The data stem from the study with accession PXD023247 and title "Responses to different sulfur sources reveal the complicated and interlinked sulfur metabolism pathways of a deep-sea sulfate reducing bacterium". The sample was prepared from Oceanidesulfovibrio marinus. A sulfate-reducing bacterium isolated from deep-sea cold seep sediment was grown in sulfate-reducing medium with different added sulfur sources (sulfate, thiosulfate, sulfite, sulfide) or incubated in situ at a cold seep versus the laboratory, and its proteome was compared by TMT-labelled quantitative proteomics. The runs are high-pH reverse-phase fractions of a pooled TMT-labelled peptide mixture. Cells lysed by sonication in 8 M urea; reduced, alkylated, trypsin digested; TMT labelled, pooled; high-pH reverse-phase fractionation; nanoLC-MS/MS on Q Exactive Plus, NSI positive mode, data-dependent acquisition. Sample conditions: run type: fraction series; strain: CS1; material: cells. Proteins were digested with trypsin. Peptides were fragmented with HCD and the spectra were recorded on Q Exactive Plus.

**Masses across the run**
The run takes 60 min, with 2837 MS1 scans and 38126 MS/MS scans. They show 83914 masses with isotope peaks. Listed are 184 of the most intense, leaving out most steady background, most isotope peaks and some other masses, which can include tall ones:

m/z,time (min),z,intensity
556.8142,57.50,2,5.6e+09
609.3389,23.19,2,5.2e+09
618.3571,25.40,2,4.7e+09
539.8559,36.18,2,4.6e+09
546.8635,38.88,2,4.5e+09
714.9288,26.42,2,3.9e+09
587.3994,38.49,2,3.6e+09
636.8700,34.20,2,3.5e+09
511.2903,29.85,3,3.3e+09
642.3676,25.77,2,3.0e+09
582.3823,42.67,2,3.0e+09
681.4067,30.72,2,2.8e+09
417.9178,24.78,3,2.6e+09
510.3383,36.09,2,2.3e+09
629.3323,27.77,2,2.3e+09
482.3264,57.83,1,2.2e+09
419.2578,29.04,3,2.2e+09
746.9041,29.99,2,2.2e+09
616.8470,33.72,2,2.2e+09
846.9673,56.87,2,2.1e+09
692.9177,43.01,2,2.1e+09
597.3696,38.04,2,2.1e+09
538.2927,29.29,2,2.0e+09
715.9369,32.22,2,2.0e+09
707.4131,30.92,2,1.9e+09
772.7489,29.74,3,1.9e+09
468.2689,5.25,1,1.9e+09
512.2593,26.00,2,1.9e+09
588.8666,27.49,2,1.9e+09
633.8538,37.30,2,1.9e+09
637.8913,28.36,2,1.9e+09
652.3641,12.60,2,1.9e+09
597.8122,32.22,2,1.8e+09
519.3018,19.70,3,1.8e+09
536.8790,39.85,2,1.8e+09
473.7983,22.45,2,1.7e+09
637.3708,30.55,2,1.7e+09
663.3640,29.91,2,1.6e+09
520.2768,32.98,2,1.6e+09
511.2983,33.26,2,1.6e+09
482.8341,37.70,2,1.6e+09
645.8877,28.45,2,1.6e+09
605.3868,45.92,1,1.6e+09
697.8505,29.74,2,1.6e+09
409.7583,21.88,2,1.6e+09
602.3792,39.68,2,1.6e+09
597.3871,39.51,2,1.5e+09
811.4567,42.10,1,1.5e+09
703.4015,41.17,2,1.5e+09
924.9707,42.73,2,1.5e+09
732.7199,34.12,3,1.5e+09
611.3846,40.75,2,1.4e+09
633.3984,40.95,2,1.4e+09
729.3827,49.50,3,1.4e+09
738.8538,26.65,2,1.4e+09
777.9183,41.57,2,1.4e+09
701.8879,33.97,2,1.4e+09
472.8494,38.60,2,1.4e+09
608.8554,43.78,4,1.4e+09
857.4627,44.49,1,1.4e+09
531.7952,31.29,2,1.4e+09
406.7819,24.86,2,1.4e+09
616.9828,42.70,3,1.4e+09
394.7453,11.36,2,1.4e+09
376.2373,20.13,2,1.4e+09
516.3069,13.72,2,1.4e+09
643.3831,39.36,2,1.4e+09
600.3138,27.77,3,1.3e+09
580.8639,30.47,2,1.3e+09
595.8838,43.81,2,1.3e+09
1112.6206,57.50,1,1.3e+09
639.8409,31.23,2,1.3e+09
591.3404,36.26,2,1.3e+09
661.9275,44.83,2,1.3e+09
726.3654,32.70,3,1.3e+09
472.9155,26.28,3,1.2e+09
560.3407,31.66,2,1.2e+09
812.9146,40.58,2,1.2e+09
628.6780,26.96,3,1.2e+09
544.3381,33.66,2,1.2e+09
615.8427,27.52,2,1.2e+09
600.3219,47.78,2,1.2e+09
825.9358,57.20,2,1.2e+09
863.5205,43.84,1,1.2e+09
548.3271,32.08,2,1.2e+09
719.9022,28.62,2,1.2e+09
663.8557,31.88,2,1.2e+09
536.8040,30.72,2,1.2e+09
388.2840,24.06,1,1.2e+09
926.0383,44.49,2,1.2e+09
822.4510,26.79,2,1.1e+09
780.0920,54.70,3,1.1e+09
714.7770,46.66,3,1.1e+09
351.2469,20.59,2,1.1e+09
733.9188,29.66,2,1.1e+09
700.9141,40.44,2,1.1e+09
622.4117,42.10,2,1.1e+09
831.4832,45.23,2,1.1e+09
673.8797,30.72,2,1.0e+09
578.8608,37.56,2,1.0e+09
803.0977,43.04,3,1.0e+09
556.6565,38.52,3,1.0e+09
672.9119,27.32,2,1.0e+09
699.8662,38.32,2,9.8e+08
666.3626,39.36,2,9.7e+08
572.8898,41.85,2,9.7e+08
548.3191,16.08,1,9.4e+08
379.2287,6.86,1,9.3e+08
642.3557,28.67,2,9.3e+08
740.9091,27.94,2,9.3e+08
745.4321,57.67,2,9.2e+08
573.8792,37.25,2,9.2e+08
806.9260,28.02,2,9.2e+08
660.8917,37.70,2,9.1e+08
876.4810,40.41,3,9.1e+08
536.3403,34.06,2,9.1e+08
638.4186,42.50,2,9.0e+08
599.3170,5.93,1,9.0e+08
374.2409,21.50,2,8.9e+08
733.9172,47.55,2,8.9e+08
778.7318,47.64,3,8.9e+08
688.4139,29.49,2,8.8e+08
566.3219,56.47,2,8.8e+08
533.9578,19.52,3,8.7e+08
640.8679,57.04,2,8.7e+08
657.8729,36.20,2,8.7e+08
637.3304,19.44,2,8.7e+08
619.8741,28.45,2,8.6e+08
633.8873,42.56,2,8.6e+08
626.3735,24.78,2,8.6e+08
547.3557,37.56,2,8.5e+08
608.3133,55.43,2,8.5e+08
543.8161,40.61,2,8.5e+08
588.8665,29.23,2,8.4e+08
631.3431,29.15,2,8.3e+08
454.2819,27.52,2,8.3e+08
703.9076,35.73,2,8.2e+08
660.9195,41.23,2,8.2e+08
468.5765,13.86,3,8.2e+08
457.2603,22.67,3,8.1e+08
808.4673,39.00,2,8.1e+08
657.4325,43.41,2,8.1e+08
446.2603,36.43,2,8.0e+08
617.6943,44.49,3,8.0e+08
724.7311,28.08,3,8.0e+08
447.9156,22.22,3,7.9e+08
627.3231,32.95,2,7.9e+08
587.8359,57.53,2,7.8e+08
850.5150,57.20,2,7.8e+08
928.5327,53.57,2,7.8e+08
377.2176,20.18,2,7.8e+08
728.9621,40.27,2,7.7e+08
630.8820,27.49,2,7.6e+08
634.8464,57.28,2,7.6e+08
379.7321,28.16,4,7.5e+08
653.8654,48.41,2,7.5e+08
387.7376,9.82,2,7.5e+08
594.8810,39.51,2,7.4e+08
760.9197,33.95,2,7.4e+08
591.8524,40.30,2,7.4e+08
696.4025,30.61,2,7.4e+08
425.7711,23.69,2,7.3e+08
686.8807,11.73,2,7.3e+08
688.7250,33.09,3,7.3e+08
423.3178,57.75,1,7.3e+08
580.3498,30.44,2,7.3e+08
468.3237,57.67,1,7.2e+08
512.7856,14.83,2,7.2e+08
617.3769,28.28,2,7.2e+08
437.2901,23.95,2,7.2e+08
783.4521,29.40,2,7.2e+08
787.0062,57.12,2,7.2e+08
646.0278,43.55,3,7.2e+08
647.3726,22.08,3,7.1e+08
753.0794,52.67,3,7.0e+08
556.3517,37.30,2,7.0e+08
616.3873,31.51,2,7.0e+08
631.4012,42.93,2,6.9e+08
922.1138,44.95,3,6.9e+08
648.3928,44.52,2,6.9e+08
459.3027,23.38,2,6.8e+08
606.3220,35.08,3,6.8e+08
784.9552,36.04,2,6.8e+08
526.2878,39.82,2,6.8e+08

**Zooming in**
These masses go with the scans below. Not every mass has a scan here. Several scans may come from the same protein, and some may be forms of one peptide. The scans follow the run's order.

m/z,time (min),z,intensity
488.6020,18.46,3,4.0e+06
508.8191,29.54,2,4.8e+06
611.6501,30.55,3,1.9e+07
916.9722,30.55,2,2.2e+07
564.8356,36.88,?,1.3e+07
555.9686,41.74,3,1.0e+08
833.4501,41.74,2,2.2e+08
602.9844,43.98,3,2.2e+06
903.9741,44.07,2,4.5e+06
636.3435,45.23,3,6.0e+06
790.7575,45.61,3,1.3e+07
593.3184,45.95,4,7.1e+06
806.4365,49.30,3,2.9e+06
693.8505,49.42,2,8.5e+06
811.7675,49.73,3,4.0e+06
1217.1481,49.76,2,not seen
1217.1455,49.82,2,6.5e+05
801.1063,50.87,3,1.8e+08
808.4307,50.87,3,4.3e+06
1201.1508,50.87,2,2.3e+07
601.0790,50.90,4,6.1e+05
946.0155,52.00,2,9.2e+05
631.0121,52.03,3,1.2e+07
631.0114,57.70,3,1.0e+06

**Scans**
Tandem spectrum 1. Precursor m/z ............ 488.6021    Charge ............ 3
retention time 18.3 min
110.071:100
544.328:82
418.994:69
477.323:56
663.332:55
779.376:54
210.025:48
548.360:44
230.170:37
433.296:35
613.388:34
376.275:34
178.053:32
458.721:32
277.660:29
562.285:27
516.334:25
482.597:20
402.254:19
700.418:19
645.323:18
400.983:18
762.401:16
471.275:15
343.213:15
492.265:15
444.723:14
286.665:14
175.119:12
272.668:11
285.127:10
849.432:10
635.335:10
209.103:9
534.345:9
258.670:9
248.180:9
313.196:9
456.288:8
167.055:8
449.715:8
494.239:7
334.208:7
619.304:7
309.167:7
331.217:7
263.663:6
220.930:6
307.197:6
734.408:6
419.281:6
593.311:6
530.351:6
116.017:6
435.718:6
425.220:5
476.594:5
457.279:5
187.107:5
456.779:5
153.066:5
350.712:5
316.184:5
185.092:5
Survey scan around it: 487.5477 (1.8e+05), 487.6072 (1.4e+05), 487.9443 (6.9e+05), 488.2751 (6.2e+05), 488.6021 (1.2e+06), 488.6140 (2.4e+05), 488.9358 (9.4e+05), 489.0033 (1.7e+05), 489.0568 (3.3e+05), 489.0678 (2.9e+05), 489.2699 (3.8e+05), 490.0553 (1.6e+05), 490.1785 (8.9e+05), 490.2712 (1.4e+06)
Hits:
- [TMT6plex]-FDTADHATK[TMT6plex] - 99%
Protein: 3-oxoacyl-[acyl-carrier-protein] synthase 2 (fabF, A0ABX6NFX6)
Fragment assignments: 110.071 imm. H; 230.170 tag ion; 334.208 y4-H2O++; 343.213 y4++; 376.275 y1+; 449.715 b6-H2O++; 458.721 b6++; 477.323 y2+; 482.597 parent-H2O+++; 492.265 b2+; 494.239 b7++; 530.351 y3-H2O+; 548.360 y3+; 593.311 b3+; 779.376 b5+

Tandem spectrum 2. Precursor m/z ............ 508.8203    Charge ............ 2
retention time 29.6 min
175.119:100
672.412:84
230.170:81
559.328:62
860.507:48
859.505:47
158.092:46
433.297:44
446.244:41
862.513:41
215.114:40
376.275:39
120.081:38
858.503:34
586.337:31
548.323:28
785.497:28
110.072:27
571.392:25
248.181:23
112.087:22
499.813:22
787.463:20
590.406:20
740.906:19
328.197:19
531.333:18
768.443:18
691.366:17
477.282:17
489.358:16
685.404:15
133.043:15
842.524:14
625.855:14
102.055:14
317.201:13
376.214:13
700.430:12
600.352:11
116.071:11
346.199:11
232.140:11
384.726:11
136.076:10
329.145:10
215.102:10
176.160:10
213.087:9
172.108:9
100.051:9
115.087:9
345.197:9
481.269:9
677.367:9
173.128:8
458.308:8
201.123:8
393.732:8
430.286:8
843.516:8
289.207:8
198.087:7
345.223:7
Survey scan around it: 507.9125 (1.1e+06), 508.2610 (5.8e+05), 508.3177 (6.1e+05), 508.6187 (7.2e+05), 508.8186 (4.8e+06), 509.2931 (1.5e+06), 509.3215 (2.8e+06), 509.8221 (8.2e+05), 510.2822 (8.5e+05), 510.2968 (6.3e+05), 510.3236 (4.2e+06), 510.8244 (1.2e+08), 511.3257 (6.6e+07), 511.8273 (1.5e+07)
Hits:
- [TMT6plex]-SEILLGR - 99%
Protein: 3-oxoacyl-[acyl-carrier-protein] synthase 2 (fabF, A0ABX6NFX6)
Fragment assignments: 102.055 imm. E; 112.087 imm. R-NH3; 158.092 y1-NH3+; 175.119 y1+; 215.114 y2-NH3+; 230.170 tag ion; 232.140 y2+; 289.207 a1+; 317.201 b1+; 328.197 y3-NH3+; 345.223 y3+; 446.244 b2+; 458.308 y4+; 499.813 parent-H2O++; 531.333 a3+; 559.328 b3+; 571.392 y5+; 672.412 b4+; 700.430 y6+; 785.497 b5+; 842.524 b6+

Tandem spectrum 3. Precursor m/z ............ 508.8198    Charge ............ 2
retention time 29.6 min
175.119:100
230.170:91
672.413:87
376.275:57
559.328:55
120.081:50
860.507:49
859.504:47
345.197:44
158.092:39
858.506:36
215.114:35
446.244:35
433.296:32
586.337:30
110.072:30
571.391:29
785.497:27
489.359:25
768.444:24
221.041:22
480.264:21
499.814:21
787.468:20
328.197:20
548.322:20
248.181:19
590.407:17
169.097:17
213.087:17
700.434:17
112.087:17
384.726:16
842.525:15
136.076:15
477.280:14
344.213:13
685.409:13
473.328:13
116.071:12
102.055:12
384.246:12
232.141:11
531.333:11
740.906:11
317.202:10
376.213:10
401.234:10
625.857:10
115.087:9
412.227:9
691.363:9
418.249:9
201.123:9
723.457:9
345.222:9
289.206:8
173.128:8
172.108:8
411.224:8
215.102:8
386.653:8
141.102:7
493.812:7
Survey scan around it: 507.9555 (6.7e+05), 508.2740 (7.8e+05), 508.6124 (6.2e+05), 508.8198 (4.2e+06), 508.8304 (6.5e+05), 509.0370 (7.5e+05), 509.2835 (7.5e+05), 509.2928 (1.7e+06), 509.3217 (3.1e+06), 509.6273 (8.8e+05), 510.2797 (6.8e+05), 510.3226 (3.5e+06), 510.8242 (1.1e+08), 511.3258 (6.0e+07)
Same precursor as scan 2 and at about the same time. Shared peaks include scan 2's b4+, b5+, b6+, y1+, y2+, y3+, y5+ and y6+.
Hits:
- [TMT6plex]-SEILLGR - 98%
Protein: 3-oxoacyl-[acyl-carrier-protein] synthase 2 (fabF, A0ABX6NFX6)
Fragment assignments: 102.055 imm. E; 112.087 imm. R-NH3; 158.092 y1-NH3+; 175.119 y1+; 215.114 y2-NH3+; 230.170 tag ion; 232.141 y2+; 289.206 a1+; 317.202 b1+; 328.197 y3-NH3+; 345.222 y3+; 418.249 a2+; 446.244 b2+; 499.814 parent-H2O++; 531.333 a3+; 559.328 b3+; 571.391 y5+; 672.413 b4+; 700.434 y6+; 785.497 b5+; 842.525 b6+

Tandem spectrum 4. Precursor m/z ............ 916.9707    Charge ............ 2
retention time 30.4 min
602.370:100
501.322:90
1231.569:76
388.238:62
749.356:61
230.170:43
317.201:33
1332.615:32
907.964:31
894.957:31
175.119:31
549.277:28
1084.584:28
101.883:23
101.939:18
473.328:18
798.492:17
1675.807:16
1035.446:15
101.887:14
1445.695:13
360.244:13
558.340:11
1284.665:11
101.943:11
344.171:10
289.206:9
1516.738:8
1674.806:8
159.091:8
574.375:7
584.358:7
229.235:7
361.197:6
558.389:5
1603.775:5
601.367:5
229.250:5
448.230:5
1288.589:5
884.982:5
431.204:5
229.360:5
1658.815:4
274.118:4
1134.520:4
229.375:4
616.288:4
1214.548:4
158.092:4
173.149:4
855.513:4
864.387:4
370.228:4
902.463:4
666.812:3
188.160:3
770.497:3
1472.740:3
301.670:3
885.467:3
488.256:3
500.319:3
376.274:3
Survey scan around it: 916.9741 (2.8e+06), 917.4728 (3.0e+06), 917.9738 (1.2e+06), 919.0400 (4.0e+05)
Hits:
- [TMT6plex]-SAITPVGNDAETSWR - 99%
Protein: 3-oxoacyl-[acyl-carrier-protein] synthase 2 (fabF, A0ABX6NFX6)
Fragment assignments: 158.092 y1-NH3+; 159.091 imm. W; 175.119 y1+; 230.170 tag ion; 274.118 int. SW; 289.206 a1+; 317.201 b1+; 344.171 y2-NH3+; 360.244 a2+; 361.197 y2+; 370.228 b2-H2O+; 388.238 b2+; 431.204 y3-NH3+; 448.230 y3+; 473.328 a3+; 501.322 b3+; 549.277 y4+; 574.375 a4+; 584.358 b4-H2O+; 602.370 b4+; 616.288 y11++; 666.812 y12++; 749.356 y6+; 770.497 a6+; 798.492 b6+; 855.513 b7+; 864.387 y7+; 907.964 parent-H2O++; 1035.446 y9+; 1084.584 b9+; 1134.520 y10+; 1214.548 y11-NH3+; 1231.569 y11+; 1284.665 b11+; 1332.615 y12+; 1445.695 y13+; 1472.740 b13+; 1516.738 y14+; 1658.815 b14+

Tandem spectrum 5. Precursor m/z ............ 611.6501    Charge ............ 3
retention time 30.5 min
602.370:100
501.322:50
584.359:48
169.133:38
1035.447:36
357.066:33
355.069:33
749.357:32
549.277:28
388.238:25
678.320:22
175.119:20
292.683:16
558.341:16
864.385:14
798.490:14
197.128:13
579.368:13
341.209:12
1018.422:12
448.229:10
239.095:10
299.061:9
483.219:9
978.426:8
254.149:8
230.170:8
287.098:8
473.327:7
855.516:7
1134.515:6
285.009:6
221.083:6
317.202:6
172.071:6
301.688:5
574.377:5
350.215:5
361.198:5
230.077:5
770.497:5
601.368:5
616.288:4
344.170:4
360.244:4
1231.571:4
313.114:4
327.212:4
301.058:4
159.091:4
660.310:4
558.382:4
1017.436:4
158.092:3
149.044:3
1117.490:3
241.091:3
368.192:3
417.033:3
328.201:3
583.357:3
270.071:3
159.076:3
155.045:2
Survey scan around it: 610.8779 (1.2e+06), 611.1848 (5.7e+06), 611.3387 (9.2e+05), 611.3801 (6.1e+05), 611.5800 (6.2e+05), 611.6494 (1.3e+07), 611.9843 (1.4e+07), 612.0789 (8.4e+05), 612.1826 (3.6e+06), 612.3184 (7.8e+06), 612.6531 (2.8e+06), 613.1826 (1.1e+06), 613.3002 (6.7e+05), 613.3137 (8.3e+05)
Same neutral mass as scan 4, at another charge and at about the same time. Recurring here: scan 4's y3+, y4+, y6+, y7+, y9+, y10+, y11+ and y11++.
Hits:
- [TMT6plex]-SAITPVGNDAETSWR - 99%
Protein: 3-oxoacyl-[acyl-carrier-protein] synthase 2 (fabF, A0ABX6NFX6)
Fragment assignments: 158.092 y1-NH3+; 159.091 imm. W; 169.133 int. PV-CO; 172.071 int. GN; 175.119 y1+; 197.128 int. PV; 230.077 int. ND; 230.170 tag ion; 254.149 int. PVG; 287.098 int. GND; 317.202 b1+; 344.170 y2-NH3+; 360.244 a2+; 361.198 y2+; 368.192 int. PVGN; 388.238 b2+; 448.229 y3+; 473.327 a3+; 483.219 int. PVGND; 501.322 b3+; 549.277 y4+; 574.377 a4+; 584.359 b4-H2O+; 602.370 b4+; 616.288 y11++; 660.310 y5-H2O+; 678.320 y5+; 749.357 y6+; 770.497 a6+; 798.490 b6+; 855.516 b7+; 864.385 y7+; 978.426 y8+; 1017.436 y9-H2O+; 1018.422 y9-NH3+; 1035.447 y9+; 1117.490 y10-NH3+; 1134.515 y10+; 1231.571 y11+

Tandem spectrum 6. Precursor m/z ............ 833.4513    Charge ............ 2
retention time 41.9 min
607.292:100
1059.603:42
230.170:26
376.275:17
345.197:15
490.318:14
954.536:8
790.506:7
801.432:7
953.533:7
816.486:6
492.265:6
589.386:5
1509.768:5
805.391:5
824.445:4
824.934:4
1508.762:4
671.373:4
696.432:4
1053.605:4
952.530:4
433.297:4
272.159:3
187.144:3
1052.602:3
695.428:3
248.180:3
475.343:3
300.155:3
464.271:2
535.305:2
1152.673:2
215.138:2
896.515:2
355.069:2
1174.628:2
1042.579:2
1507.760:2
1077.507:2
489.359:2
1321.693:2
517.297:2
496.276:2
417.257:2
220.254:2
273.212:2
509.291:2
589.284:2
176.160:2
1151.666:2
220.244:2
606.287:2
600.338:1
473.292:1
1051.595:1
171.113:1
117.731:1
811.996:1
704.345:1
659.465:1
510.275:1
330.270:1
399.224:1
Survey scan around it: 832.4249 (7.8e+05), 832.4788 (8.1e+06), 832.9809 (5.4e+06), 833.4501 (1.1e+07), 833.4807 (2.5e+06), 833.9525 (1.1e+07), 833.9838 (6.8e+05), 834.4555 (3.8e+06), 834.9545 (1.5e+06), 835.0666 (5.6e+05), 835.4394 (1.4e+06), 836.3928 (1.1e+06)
Hits:
- [TMT6plex]-DFDPEPFVNK[TMT6plex] - 99%
Protein: 3-oxoacyl-[acyl-carrier-protein] synthase 2 (fabF, A0ABX6NFX6)
Fragment assignments: 230.170 tag ion; 345.197 b1+; 376.275 y1+; 417.257 y5++; 464.271 a2+; 473.292 y2-NH3+; 490.318 y2+; 492.265 b2+; 589.284 b3-H2O+; 589.386 y3+; 607.292 b3+; 704.345 b4+; 816.486 y5-NH3+; 824.445 parent-H2O++; 824.934 parent-NH3++; 1042.579 y7-NH3+; 1059.603 y7+; 1077.507 b7+; 1174.628 y8+; 1321.693 y9+

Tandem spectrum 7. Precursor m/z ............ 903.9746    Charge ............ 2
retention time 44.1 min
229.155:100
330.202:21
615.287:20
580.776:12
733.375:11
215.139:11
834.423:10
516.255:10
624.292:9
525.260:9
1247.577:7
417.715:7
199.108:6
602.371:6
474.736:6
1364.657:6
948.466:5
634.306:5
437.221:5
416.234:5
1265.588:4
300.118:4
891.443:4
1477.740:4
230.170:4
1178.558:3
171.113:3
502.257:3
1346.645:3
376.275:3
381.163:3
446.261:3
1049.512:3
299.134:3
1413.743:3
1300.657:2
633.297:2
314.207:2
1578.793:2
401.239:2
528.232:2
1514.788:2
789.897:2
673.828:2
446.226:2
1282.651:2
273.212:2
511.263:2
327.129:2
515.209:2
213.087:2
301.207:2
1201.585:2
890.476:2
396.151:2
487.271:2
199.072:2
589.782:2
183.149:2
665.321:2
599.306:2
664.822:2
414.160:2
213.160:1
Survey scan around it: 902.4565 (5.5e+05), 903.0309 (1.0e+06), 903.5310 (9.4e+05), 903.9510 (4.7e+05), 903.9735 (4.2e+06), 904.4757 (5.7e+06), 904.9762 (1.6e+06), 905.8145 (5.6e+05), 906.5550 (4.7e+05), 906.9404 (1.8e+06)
Hits:
- [TMT6plex]-ADAM[Oxidation]VTGGTESVITPL - 99%
Protein: 3-oxoacyl-[acyl-carrier-protein] synthase 2 (fabF, A0ABX6NFX6)
Fragment assignments: 171.113 int. TP-CO; 199.108 int. TP; 213.160 int. VI; 215.139 int. IT; 229.155 y2+; 230.170 tag ion; 273.212 a1+; 301.207 b1+; 314.207 int. VIT; 330.202 y3+; 401.239 int. SVIT; 416.234 b2+; 487.271 b3+; 634.306 b4+; 733.375 b5+; 834.423 b6+; 891.443 b7+; 948.466 b8+; 1049.512 b9+; 1178.558 b10+; 1201.585 b11-CH4SO+; 1247.577 b11-H2O+; 1265.588 b11+; 1300.657 b12-CH4SO+; 1346.645 b12-H2O+; 1364.657 b12+; 1413.743 b13-CH4SO+; 1477.740 b13+; 1514.788 b14-CH4SO+; 1578.793 b14+

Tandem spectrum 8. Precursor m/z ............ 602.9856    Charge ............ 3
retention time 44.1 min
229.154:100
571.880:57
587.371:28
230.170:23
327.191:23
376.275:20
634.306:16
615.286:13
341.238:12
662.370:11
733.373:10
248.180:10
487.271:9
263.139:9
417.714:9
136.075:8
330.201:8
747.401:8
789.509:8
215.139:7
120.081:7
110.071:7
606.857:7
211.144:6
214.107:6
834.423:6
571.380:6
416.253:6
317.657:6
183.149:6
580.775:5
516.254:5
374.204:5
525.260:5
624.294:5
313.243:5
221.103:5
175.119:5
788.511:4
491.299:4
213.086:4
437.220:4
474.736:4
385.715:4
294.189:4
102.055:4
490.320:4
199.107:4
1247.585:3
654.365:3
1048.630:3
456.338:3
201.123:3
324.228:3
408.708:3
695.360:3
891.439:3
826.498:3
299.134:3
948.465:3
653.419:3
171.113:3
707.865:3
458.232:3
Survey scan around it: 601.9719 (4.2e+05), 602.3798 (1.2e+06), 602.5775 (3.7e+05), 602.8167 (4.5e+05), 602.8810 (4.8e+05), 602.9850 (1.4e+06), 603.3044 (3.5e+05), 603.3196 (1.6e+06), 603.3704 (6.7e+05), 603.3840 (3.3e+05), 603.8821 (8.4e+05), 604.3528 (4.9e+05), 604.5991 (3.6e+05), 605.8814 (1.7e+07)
The same neutral mass as scan 7, in a different charge state and at about the same time. The peaks in common include that scan's b3+, b4+, b5+, b6+, b7+, b8+, y2+ and y3+.
Hits:
- [TMT6plex]-ADAM[Oxidation]VTGGTESVITPL - 99%
Protein: 3-oxoacyl-[acyl-carrier-protein] synthase 2 (fabF, A0ABX6NFX6)
Fragment assignments: 102.055 imm. E; 211.144 y2-H2O+; 229.154 y2+; 230.170 tag ion; 330.201 y3+; 487.271 b3+; 634.306 b4+; 733.373 b5+; 834.423 b6+; 891.439 b7+; 948.465 b8+; 1247.585 b11-H2O+

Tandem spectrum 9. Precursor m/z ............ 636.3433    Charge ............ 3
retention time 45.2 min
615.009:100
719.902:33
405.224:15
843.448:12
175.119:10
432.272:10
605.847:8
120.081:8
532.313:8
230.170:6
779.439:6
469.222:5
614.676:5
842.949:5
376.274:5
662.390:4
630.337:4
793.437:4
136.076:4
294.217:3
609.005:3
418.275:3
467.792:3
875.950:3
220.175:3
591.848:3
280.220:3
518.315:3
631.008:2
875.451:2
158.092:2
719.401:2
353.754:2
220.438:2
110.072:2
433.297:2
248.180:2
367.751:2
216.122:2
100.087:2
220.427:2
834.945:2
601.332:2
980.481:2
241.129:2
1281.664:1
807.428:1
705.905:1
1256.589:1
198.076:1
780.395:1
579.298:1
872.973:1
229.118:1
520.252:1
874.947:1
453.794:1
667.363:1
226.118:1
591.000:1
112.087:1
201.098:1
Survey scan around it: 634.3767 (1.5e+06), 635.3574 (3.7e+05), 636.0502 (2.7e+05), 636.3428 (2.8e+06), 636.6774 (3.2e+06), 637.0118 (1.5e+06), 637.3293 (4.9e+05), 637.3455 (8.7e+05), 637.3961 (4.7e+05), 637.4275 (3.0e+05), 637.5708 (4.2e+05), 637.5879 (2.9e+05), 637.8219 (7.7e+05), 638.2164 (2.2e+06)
Hits:
- [TMT6plex]-K[TMT6plex]FEAEFLDFM[Oxidation]R - 99%
Protein: ATP synthase subunit alpha (atpA, A0A6P1ZNI9)
Fragment assignments: 112.087 imm. R-NH3; 120.081 imm. F; 158.092 y1-NH3+; 175.119 y1+; 230.170 tag ion; 294.217 b1++; 367.751 b2++; 405.224 y3-CH4SO+; 432.272 b3++; 467.792 b4++; 469.222 y3+; 520.252 y4-CH4SO+; 532.313 b5++; 605.847 b6++; 615.009 parent-CH4SO+++; 630.337 parent-H2O+++; 662.390 b7++; 719.902 b8++; 793.437 b9++; 980.481 y8-CH4SO+; 1256.589 y10-CH4SO+

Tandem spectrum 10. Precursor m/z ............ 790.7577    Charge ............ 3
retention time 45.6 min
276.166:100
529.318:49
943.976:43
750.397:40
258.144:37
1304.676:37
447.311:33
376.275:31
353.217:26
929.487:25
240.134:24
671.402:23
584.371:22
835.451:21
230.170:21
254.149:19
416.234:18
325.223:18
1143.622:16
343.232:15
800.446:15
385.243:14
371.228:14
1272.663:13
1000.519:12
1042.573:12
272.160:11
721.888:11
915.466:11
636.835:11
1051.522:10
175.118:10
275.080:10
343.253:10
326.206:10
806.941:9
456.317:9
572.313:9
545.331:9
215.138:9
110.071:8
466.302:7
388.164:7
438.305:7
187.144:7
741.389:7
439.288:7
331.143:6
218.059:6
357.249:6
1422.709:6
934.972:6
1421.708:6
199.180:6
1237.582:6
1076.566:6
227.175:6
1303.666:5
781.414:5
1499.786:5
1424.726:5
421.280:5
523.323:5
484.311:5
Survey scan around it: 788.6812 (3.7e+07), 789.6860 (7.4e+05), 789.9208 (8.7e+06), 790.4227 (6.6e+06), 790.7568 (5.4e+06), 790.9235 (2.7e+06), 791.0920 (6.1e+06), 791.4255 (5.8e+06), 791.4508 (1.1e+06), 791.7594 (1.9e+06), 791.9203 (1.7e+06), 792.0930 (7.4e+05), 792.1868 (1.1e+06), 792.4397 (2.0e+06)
Hits:
- VGTLLGC[Carbamidomethyl]GLGGLETIEESHAK[TMT6plex] - 99%
Protein: 3-oxoacyl-[acyl-carrier-protein] synthase 2 (fabF, A0ABX6NFX6)
Fragment assignments: 110.071 imm. H; 187.144 int. TL-CO; 199.180 int. LL-CO; 215.138 int. TL; 218.059 int. GC[Carbamidomethyl]; 227.175 int. LL; 230.170 tag ion; 240.134 b3-H2O+; 254.149 int. GTL-H2O; 258.144 b3+; 272.160 int. GTL; 275.080 int. GC[Carbamidomethyl]G; 331.143 int. LGC[Carbamidomethyl]; 343.232 a4+; 353.217 b4-H2O+; 371.228 b4+; 376.275 y1+; 385.243 int. GTLL; 388.164 int. LGC[Carbamidomethyl]G; 447.311 y2+; 456.317 a5+; 466.302 b5-H2O+; 484.311 b5+; 523.323 b6-H2O+; 572.313 y8++; 584.371 y3+; 636.835 y9++; 671.402 y4+; 721.888 y11++; 741.389 y12-H2O++; 750.397 y12++; 800.446 y5+; 806.941 y13++; 835.451 y14++; 915.466 y15++; 929.487 y6+; 934.972 y16-H2O++; 943.976 y16++; 1000.519 y17++; 1042.573 y7+; 1143.622 y8+; 1272.663 y9+; 1499.786 y12+

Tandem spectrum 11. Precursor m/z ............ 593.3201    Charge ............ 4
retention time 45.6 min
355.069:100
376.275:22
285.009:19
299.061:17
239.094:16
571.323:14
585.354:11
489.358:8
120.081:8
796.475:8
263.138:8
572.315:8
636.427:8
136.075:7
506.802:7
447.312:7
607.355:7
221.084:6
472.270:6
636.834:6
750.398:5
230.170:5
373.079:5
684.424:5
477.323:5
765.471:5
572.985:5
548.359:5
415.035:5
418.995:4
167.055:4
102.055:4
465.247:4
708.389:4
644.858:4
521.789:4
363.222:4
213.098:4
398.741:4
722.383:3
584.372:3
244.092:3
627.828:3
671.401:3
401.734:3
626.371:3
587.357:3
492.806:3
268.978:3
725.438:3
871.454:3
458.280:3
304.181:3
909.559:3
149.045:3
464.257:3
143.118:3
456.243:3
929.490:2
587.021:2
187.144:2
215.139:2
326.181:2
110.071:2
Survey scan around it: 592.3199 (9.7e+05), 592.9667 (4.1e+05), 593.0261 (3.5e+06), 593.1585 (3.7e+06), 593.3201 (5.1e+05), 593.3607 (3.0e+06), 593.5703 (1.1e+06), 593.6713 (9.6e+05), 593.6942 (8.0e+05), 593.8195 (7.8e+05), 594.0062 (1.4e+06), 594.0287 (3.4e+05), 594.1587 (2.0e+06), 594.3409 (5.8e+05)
Same neutral mass as scan 10, at another charge and at about the same time. The peaks in common include that scan's y1+, y2+, y3+, y4+, y6+, y8++, y9++ and y12++.
Hits:
- VGTLLGC[Carbamidomethyl]GLGGLETIEESHAK[TMT6plex] - 90%
Protein: 3-oxoacyl-[acyl-carrier-protein] synthase 2 (fabF, A0ABX6NFX6)
Fragment assignments: 102.055 imm. E; 110.071 imm. H; 230.170 tag ion; 376.275 y1+; 447.312 y2+; 456.243 y6-H2O++; 465.247 y6++; 521.789 y7++; 572.315 y8++; 584.372 y3+; 627.828 y9-H2O++; 636.834 y9++; 671.401 y4+; 750.398 y12++; 929.490 y6+

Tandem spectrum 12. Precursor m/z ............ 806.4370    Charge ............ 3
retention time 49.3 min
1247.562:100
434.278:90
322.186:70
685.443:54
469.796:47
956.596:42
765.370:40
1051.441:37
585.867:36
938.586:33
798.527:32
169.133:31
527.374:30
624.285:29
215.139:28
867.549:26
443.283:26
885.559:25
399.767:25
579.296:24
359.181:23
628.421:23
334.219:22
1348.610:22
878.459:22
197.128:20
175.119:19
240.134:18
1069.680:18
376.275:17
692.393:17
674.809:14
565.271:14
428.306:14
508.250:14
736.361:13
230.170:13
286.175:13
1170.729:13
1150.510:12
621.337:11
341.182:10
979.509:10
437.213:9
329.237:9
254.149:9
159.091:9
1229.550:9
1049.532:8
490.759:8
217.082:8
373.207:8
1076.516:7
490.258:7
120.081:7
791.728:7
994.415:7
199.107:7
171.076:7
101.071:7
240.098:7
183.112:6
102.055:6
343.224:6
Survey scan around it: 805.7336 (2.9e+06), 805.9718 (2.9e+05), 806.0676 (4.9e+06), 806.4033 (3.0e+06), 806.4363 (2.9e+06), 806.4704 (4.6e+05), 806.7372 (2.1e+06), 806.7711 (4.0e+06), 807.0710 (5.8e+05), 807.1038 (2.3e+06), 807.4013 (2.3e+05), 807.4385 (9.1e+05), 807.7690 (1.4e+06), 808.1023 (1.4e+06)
Hits:
- [TMT6plex]-VVVTGLSAITPVGNDAETSW[Oxidation]R - 70%
Protein: 3-oxoacyl-[acyl-carrier-protein] synthase 2 (fabF, A0ABX6NFX6), if the peptide is right
Fragment assignments: 102.055 imm. E; 159.091 imm. W; 169.133 int. PV-CO; 175.119 y1+; 197.128 int. PV; 199.107 int. TP; 215.139 int. IT; 230.170 tag ion; 254.149 int. PVG; 286.175 int. AIT; 329.237 b1+; 359.181 y2-H2O+; 373.207 int. SAIT; 428.306 b2+; 527.374 b3+; 565.271 y4+; 624.285 y11++; 628.421 b4+; 674.809 y12++; 685.443 b5+; 798.527 b6+; 867.549 b7-H2O+; 885.559 b7+; 938.586 b8-H2O+; 956.596 b8+; 994.415 y8+; 1051.441 y9+; 1069.680 b9+; 1150.510 y10+; 1170.729 b10+; 1229.550 y11-H2O+; 1247.562 y11+; 1348.610 y12+

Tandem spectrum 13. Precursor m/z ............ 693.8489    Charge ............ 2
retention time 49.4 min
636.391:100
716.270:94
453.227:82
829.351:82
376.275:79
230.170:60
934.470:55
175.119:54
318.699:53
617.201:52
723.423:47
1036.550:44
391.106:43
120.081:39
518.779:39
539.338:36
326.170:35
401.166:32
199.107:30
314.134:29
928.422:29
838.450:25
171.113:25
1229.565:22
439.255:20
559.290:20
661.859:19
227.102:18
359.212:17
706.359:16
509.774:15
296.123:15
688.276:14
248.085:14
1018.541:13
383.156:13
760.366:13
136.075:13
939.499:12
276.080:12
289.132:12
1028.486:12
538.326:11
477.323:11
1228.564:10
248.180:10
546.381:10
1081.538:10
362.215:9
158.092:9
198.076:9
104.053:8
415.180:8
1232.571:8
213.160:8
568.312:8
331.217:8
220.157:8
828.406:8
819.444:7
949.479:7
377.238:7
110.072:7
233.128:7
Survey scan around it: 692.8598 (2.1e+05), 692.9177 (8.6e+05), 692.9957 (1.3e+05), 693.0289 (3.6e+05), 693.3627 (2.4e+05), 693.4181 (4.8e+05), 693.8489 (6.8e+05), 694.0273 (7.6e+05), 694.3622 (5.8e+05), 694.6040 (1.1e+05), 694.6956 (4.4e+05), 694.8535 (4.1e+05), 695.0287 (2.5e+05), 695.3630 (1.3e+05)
Hits:
- [TMT6plex]-EAEFLDFMR - 99%
Protein: ATP synthase subunit alpha (atpA, A0A6P1ZNI9)
Fragment assignments: 104.053 imm. M; 120.081 imm. F; 158.092 y1-NH3+; 175.119 y1+; 230.170 tag ion; 289.132 y2-NH3+; 331.217 a1+; 359.212 b1+; 453.227 y3+; 559.290 b3+; 706.359 b4+; 819.444 b5+; 828.406 y6+; 934.470 b6+; 1028.486 y8+; 1081.538 b7+

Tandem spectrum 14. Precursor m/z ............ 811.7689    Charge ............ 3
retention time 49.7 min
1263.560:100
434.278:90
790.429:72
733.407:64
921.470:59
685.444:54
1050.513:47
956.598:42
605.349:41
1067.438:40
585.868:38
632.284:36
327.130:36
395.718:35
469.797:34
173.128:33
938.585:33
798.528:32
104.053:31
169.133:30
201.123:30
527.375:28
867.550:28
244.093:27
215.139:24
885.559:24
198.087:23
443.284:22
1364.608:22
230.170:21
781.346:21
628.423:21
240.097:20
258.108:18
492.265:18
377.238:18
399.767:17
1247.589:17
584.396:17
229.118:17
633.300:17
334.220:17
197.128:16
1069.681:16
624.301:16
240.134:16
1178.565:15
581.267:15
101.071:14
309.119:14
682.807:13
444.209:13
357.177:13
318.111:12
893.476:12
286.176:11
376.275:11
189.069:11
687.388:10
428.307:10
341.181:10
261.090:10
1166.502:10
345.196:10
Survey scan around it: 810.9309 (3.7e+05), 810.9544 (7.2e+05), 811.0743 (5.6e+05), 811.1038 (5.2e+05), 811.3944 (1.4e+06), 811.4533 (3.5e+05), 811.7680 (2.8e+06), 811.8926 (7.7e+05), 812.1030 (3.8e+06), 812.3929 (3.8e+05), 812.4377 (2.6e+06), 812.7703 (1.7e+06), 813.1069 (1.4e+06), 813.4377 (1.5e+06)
Hits:
- [TMT6plex]-VVVTGLSAITPVGNDAETSW[Dioxidation]R - 85%
Protein: 3-oxoacyl-[acyl-carrier-protein] synthase 2 (fabF, A0ABX6NFX6)
Fragment assignments: 230.170 tag ion; 286.176 int. AIT; 428.307 b2+; 527.375 b3+; 581.267 y4+; 628.423 b4+; 632.284 y11++; 682.807 y12++; 685.444 b5+; 781.346 y6+; 798.528 b6+; 867.550 b7-H2O+; 885.559 b7+; 938.585 b8-H2O+; 956.598 b8+; 1067.438 y9+; 1069.681 b9+; 1166.502 y10+; 1263.560 y11+; 1364.608 y12+

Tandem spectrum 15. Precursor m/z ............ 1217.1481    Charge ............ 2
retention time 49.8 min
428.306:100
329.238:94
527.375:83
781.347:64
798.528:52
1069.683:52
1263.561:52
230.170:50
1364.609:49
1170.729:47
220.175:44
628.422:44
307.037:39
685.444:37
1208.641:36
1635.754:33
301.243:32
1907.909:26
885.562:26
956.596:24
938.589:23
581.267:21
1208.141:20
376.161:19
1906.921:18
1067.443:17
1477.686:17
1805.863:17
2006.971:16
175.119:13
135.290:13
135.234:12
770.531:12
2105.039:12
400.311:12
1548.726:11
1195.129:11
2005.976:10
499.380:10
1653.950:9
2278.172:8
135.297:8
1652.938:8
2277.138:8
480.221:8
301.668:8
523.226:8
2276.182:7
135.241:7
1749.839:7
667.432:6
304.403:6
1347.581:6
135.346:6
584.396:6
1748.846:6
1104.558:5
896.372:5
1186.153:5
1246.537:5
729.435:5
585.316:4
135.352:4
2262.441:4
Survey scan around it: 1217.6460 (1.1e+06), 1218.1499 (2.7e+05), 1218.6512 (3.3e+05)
The same neutral mass as scan 14, at another charge and at about the same time. Recurring here: scan 14's b7+, b8+, b9+, y4+, y6+, y9+, y11+ and y12+.
Hits:
- [TMT6plex]-VVVTGLSAITPVGNDAETSW[Dioxidation]R - 90%
Protein: 3-oxoacyl-[acyl-carrier-protein] synthase 2 (fabF, A0ABX6NFX6)
Fragment assignments: 175.119 y1+; 230.170 tag ion; 301.243 a1+; 329.238 b1+; 376.161 y2-NH3+; 400.311 a2+; 428.306 b2+; 480.221 y3+; 499.380 a3+; 527.375 b3+; 581.267 y4+; 628.422 b4+; 667.432 b5-H2O+; 685.444 b5+; 770.531 a6+; 781.347 y6+; 798.528 b6+; 885.562 b7+; 896.372 y7+; 938.589 b8-H2O+; 956.596 b8+; 1067.443 y9+; 1069.683 b9+; 1170.729 b10+; 1208.141 parent-H2O++; 1208.641 parent-NH3++; 1246.537 y11-NH3+; 1263.561 y11+; 1347.581 y12-NH3+; 1364.609 y12+; 1477.686 y13+; 1548.726 y14+; 1635.754 y15+; 1652.938 b15+; 1653.950 b15+ isotope; 1748.846 y16+; 1749.839 y16+ isotope; 1805.863 y17+; 1906.921 y18+; 1907.909 y18+ isotope; 2005.976 y19+; 2006.971 y19+ isotope; 2105.039 y20+

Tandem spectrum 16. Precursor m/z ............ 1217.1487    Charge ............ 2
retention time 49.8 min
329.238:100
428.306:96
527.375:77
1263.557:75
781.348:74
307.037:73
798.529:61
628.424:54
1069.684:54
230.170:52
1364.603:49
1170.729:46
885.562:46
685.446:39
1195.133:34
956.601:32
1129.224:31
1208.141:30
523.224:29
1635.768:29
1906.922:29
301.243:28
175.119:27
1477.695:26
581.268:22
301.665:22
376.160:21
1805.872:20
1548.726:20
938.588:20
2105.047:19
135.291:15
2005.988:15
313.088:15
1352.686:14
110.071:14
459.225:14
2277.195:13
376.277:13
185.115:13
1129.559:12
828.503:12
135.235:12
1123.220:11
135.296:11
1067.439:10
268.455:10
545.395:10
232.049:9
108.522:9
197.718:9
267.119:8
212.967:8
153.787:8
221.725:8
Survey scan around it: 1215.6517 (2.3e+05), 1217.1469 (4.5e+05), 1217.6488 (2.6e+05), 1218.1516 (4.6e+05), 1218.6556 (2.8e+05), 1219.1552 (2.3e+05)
The same precursor as scan 15 and at about the same time. Recurring here: scan 15's y12+, y13+, y14+, y15+, y17+, y18+, y19+ and y20+.
Hits:
- [TMT6plex]-VVVTGLSAITPVGNDAETSW[Dioxidation]R - 90%
Protein: 3-oxoacyl-[acyl-carrier-protein] synthase 2 (fabF, A0ABX6NFX6)
Fragment assignments: 175.119 y1+; 230.170 tag ion; 301.243 a1+; 329.238 b1+; 376.160 y2-NH3+; 428.306 b2+; 527.375 b3+; 581.268 y4+; 628.424 b4+; 685.446 b5+; 781.348 y6+; 798.529 b6+; 885.562 b7+; 938.588 b8-H2O+; 956.601 b8+; 1067.439 y9+; 1069.684 b9+; 1170.729 b10+; 1208.141 parent-H2O++; 1263.557 y11+; 1364.603 y12+; 1477.695 y13+; 1548.726 y14+; 1635.768 y15+; 1805.872 y17+; 1906.922 y18+; 2005.988 y19+; 2105.047 y20+

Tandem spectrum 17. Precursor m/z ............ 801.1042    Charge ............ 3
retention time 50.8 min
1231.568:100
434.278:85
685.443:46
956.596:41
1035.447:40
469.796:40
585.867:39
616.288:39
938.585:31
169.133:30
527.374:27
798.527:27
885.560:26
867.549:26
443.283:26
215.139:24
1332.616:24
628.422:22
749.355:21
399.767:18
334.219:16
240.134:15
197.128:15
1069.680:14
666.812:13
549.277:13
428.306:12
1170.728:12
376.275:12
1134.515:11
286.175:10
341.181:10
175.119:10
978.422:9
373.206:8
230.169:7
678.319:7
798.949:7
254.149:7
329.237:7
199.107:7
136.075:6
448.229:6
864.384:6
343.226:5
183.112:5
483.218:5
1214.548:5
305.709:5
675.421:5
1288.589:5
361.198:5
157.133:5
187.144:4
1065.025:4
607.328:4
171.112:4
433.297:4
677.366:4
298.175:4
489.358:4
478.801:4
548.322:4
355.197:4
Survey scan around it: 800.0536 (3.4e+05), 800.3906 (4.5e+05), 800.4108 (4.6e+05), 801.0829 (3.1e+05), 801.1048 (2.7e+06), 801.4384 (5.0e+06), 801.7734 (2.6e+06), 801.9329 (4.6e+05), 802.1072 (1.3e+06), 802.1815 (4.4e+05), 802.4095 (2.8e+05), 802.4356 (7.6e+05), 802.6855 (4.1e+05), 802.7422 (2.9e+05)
Relative to scan 15, this peptide measures about 31.99 Da lighter. Recurring here: scan 15's b4+, b5+, b6+, b7+, b8+, b9+, b10+ and y1+. Moved by the same mass: that scan's y3+ to 448.229, y4+ to 549.277, y6+ to 749.355, y7+ to 864.384, y9+ to 1035.447.
Hits:
- [TMT6plex]-VVVTGLSAITPVGNDAETSWR - 99%
Protein: 3-oxoacyl-[acyl-carrier-protein] synthase 2 (fabF, A0ABX6NFX6)
Fragment assignments: 169.133 int. PV-CO; 171.112 int. GL; 175.119 y1+; 187.144 int. IT-CO; 197.128 int. PV; 199.107 int. TP; 215.139 int. IT; 230.169 tag ion; 254.149 int. PVG; 286.175 int. AIT; 298.175 int. TPV; 329.237 b1+; 355.197 int. TPVG; 361.198 y2+; 373.206 int. SAIT; 428.306 b2+; 448.229 y3+; 483.218 int. PVGND; 527.374 b3+; 549.277 y4+; 616.288 y11++; 628.422 b4+; 666.812 y12++; 678.319 y5+; 685.443 b5+; 749.355 y6+; 798.527 b6+; 864.384 y7+; 867.549 b7-H2O+; 885.560 b7+; 938.585 b8-H2O+; 956.596 b8+; 978.422 y8+; 1035.447 y9+; 1069.680 b9+; 1134.515 y10+; 1170.728 b10+; 1214.548 y11-NH3+; 1231.568 y11+; 1332.616 y12+

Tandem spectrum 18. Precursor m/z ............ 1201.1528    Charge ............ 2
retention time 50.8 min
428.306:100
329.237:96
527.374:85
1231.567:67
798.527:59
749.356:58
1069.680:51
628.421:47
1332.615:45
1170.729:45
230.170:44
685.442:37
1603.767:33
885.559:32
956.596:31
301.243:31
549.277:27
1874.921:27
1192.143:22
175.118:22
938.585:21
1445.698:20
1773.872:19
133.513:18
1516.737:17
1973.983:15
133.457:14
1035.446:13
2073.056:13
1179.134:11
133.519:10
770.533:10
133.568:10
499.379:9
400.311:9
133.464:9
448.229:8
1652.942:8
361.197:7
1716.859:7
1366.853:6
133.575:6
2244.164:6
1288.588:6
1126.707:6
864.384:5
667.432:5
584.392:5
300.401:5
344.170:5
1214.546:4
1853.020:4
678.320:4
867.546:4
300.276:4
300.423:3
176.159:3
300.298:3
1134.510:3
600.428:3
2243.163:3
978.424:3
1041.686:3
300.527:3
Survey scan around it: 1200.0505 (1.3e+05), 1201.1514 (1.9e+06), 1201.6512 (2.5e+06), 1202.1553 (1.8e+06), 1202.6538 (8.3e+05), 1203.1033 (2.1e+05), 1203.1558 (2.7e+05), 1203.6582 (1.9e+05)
Same neutral mass as scan 17, at another charge and at about the same time. The peaks in common include scan 17's y5+, y6+, y7+, y8+, y9+, y10+, y11+ and y12+.
Hits:
- [TMT6plex]-VVVTGLSAITPVGNDAETSWR - 99%
Protein: 3-oxoacyl-[acyl-carrier-protein] synthase 2 (fabF, A0ABX6NFX6)
Fragment assignments: 175.118 y1+; 230.170 tag ion; 301.243 a1+; 329.237 b1+; 344.170 y2-NH3+; 361.197 y2+; 400.311 a2+; 428.306 b2+; 448.229 y3+; 499.379 a3+; 527.374 b3+; 549.277 y4+; 600.428 a4+; 628.421 b4+; 667.432 b5-H2O+; 678.320 y5+; 685.442 b5+; 749.356 y6+; 770.533 a6+; 798.527 b6+; 864.384 y7+; 867.546 b7-H2O+; 885.559 b7+; 938.585 b8-H2O+; 956.596 b8+; 978.424 y8+; 1035.446 y9+; 1041.686 a9+; 1069.680 b9+; 1134.510 y10+; 1170.729 b10+; 1192.143 parent-H2O++; 1214.546 y11-NH3+; 1231.567 y11+; 1332.615 y12+; 1366.853 b12+; 1445.698 y13+; 1516.737 y14+; 1603.767 y15+; 1652.942 b15+; 1716.859 y16+; 1773.872 y17+; 1853.020 b17+; 1874.921 y18+; 1973.983 y19+; 2073.056 y20+

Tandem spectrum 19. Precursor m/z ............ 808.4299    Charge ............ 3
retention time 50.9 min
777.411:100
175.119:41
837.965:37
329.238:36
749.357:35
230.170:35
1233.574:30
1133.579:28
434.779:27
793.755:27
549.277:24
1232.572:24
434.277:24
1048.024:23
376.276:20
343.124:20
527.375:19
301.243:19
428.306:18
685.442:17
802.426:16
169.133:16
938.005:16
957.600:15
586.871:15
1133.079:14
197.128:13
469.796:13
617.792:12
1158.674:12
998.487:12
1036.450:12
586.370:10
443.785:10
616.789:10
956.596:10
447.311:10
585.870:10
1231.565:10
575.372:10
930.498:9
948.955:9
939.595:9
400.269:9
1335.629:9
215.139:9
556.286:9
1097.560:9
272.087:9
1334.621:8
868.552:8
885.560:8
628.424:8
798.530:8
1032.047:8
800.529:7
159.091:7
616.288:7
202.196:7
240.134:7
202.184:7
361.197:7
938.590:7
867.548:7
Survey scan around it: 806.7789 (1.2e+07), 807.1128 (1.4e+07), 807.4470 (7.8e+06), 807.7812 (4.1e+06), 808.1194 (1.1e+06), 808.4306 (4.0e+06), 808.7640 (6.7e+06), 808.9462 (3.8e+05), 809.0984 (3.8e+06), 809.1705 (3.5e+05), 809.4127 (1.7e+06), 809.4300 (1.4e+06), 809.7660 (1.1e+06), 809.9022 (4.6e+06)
Hits: none found

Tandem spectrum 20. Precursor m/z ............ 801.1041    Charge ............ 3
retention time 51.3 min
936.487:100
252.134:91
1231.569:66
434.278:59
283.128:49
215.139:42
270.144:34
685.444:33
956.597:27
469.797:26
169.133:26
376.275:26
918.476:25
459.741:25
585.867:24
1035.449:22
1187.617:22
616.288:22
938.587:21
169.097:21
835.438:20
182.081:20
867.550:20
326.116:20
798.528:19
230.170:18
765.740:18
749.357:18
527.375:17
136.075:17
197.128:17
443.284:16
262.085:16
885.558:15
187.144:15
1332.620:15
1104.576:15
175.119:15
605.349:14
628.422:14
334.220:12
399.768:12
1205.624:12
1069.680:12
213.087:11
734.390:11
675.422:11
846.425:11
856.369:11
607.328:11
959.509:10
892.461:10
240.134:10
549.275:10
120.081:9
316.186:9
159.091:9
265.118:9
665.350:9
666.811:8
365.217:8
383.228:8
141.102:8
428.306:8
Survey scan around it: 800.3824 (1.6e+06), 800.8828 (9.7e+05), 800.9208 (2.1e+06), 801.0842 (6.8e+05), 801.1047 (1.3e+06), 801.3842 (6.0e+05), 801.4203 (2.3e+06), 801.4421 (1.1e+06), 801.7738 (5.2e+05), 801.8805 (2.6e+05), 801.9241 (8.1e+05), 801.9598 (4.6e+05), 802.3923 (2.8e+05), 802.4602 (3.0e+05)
The same precursor as scan 17. The peaks in common include scan 17's y1+, y4+, y6+, y9+, y11+, y11++, y12+ and y12++.
Hits:
- [TMT6plex]-VVVTGLSAITPVGNDAETSWR - 99%
Protein: 3-oxoacyl-[acyl-carrier-protein] synthase 2 (fabF, A0ABX6NFX6)
Fragment assignments: 159.091 imm. W; 175.119 y1+; 230.170 tag ion; 383.228 int. AITP; 428.306 b2+; 527.375 b3+; 549.275 y4+; 616.288 y11++; 628.422 b4+; 666.811 y12++; 685.444 b5+; 749.357 y6+; 798.528 b6+; 867.550 b7-H2O+; 885.558 b7+; 938.587 b8-H2O+; 956.597 b8+; 1035.449 y9+; 1069.680 b9+; 1231.569 y11+; 1332.620 y12+

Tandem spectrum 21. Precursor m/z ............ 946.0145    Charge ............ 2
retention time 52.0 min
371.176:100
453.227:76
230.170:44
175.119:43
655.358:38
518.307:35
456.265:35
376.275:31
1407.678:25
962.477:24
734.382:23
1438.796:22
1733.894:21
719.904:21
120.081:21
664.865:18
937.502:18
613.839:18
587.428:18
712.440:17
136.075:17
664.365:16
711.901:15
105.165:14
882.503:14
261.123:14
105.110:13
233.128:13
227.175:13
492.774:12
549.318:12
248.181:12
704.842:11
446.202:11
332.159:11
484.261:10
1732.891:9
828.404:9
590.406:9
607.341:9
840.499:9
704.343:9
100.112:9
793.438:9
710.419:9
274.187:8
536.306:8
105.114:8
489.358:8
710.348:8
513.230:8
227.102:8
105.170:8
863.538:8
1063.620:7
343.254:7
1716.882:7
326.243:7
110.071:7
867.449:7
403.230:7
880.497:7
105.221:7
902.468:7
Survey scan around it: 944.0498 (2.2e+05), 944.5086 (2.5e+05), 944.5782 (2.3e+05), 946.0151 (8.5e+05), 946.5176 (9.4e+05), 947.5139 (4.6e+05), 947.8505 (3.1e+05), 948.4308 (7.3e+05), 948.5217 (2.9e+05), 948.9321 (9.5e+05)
Against scan 9, this peptide measures about 15.99 Da lighter. Shared peaks include that scan's b8++, b9++ and y1+. Shifted by that mass: scan 9's y3+ to 453.227.
Hits:
- [TMT6plex]-K[TMT6plex]FEAEFLDFMR - 99%
Protein: ATP synthase subunit alpha (atpA, A0A6P1ZNI9)
Fragment assignments: 120.081 imm. F; 175.119 y1+; 230.170 tag ion; 453.227 y3+; 587.428 b1+; 719.904 b8++; 793.438 b9++; 828.404 y6+; 863.538 b3+; 937.502 parent-NH3++; 1063.620 b5+; 1438.796 b8+

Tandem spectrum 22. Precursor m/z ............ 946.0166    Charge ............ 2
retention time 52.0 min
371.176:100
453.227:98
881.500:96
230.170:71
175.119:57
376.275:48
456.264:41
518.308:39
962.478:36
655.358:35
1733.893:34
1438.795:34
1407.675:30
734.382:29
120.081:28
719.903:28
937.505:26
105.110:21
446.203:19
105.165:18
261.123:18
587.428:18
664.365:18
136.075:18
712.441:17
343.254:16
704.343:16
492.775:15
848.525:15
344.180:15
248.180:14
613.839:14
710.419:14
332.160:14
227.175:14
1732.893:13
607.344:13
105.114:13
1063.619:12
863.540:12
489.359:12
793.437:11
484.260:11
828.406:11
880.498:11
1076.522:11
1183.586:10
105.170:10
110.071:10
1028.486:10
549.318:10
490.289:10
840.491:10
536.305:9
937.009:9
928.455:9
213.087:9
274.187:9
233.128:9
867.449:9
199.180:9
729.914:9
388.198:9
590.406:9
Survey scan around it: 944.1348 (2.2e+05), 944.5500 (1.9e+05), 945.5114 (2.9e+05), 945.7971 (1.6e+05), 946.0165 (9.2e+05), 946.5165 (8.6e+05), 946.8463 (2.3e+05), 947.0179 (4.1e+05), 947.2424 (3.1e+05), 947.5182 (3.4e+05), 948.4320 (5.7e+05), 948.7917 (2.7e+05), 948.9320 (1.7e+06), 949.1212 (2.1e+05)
Same precursor as scan 21 and at about the same time. Recurring here: scan 21's b3+, b5+, b8+, b8++, b9++, y1+, y3+ and y6+.
Hits:
- [TMT6plex]-K[TMT6plex]FEAEFLDFMR - 99%
Protein: ATP synthase subunit alpha (atpA, A0A6P1ZNI9)
Fragment assignments: 120.081 imm. F; 175.119 y1+; 230.170 tag ion; 453.227 y3+; 587.428 b1+; 719.903 b8++; 793.437 b9++; 828.406 y6+; 863.540 b3+; 937.009 parent-H2O++; 937.505 parent-NH3++; 1028.486 y8+; 1063.619 b5+; 1438.795 b8+

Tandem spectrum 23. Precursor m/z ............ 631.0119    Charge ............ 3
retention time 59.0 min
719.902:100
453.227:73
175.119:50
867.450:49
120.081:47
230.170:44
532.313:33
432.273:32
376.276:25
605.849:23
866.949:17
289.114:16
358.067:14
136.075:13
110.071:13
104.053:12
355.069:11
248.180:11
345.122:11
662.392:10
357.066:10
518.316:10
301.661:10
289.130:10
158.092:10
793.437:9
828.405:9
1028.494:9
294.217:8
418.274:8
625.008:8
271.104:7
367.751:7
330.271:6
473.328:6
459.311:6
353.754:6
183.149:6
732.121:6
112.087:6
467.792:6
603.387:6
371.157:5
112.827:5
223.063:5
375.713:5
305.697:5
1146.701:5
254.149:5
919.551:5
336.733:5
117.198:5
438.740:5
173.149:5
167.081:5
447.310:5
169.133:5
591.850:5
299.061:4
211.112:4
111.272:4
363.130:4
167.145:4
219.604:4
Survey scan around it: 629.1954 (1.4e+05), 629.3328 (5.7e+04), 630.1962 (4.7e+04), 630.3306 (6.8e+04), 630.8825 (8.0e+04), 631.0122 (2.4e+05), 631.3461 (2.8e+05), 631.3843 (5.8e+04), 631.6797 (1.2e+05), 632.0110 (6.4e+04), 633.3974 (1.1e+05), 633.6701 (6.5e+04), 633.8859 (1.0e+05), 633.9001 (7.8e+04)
The same neutral mass as scan 21, at another charge, but 7 min later. Recurring here: that scan's b8++, b9++, y1+, y3+ and y6+.
Hits:
- [TMT6plex]-K[TMT6plex]FEAEFLDFMR - 99%
Protein: ATP synthase subunit alpha (atpA, A0A6P1ZNI9)
Fragment assignments: 104.053 imm. M; 112.087 imm. R-NH3; 120.081 imm. F; 158.092 y1-NH3+; 175.119 y1+; 230.170 tag ion; 289.130 y2-NH3+; 294.217 b1++; 367.751 b2++; 432.273 b3++; 453.227 y3+; 467.792 b4++; 532.313 b5++; 605.849 b6++; 625.008 parent-H2O+++; 662.392 b7++; 719.902 b8++; 793.437 b9++; 828.405 y6+; 1028.494 y8+

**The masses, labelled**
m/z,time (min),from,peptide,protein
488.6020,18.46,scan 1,[TMT6plex]-FDTADHATK[TMT6plex],fabF
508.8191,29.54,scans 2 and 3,[TMT6plex]-SEILLGR,fabF
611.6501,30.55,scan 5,[TMT6plex]-SAITPVGNDAETSWR,fabF
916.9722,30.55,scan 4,[TMT6plex]-SAITPVGNDAETSWR,fabF
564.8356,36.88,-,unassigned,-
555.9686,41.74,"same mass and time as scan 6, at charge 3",[TMT6plex]-DFDPEPFVNK[TMT6plex],fabF
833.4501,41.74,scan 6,[TMT6plex]-DFDPEPFVNK[TMT6plex],fabF
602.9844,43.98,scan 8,[TMT6plex]-ADAM[Oxidation]VTGGTESVITPL,fabF
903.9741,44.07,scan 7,[TMT6plex]-ADAM[Oxidation]VTGGTESVITPL,fabF
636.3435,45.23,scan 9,[TMT6plex]-K[TMT6plex]FEAEFLDFM[Oxidation]R,atpA
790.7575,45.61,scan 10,VGTLLGC[Carbamidomethyl]GLGGLETIEESHAK[TMT6plex],fabF
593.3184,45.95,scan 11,VGTLLGC[Carbamidomethyl]GLGGLETIEESHAK[TMT6plex],fabF
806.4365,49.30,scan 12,[TMT6plex]-VVVTGLSAITPVGNDAETSW[Oxidation]R (uncertain),"fabF, if the peptide is right"
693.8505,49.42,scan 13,[TMT6plex]-EAEFLDFMR,atpA
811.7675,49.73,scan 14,[TMT6plex]-VVVTGLSAITPVGNDAETSW[Dioxidation]R,fabF
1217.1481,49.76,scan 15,[TMT6plex]-VVVTGLSAITPVGNDAETSW[Dioxidation]R,fabF
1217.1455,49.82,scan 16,[TMT6plex]-VVVTGLSAITPVGNDAETSW[Dioxidation]R,fabF
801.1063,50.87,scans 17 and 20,[TMT6plex]-VVVTGLSAITPVGNDAETSWR,fabF
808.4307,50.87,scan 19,unassigned,-
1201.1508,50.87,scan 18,[TMT6plex]-VVVTGLSAITPVGNDAETSWR,fabF
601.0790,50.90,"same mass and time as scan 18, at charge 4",[TMT6plex]-VVVTGLSAITPVGNDAETSWR,fabF
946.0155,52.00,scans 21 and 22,[TMT6plex]-K[TMT6plex]FEAEFLDFMR,atpA
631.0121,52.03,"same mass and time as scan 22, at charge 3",[TMT6plex]-K[TMT6plex]FEAEFLDFMR,atpA
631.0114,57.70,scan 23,[TMT6plex]-K[TMT6plex]FEAEFLDFMR,atpA

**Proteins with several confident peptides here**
- Scans 1, 2, 3, 4, 5, 6, 7, 8, 10, 11, 14, 15, 16, 17, 18 and 20: 7 peptides of 3-oxoacyl-[acyl-carrier-protein] synthase 2 (fabF, A0ABX6NFX6). These scans cover residues 5-25, 40-48, 55-64, 100-120 and 175-197 of its 413 residues. Scan 12 may belong here too.
- Scans 9, 13, 21, 22 and 23: 2 peptides of ATP synthase subunit alpha (atpA, A0A6P1ZNI9). These scans cover residues 455-465 of its 502 residues.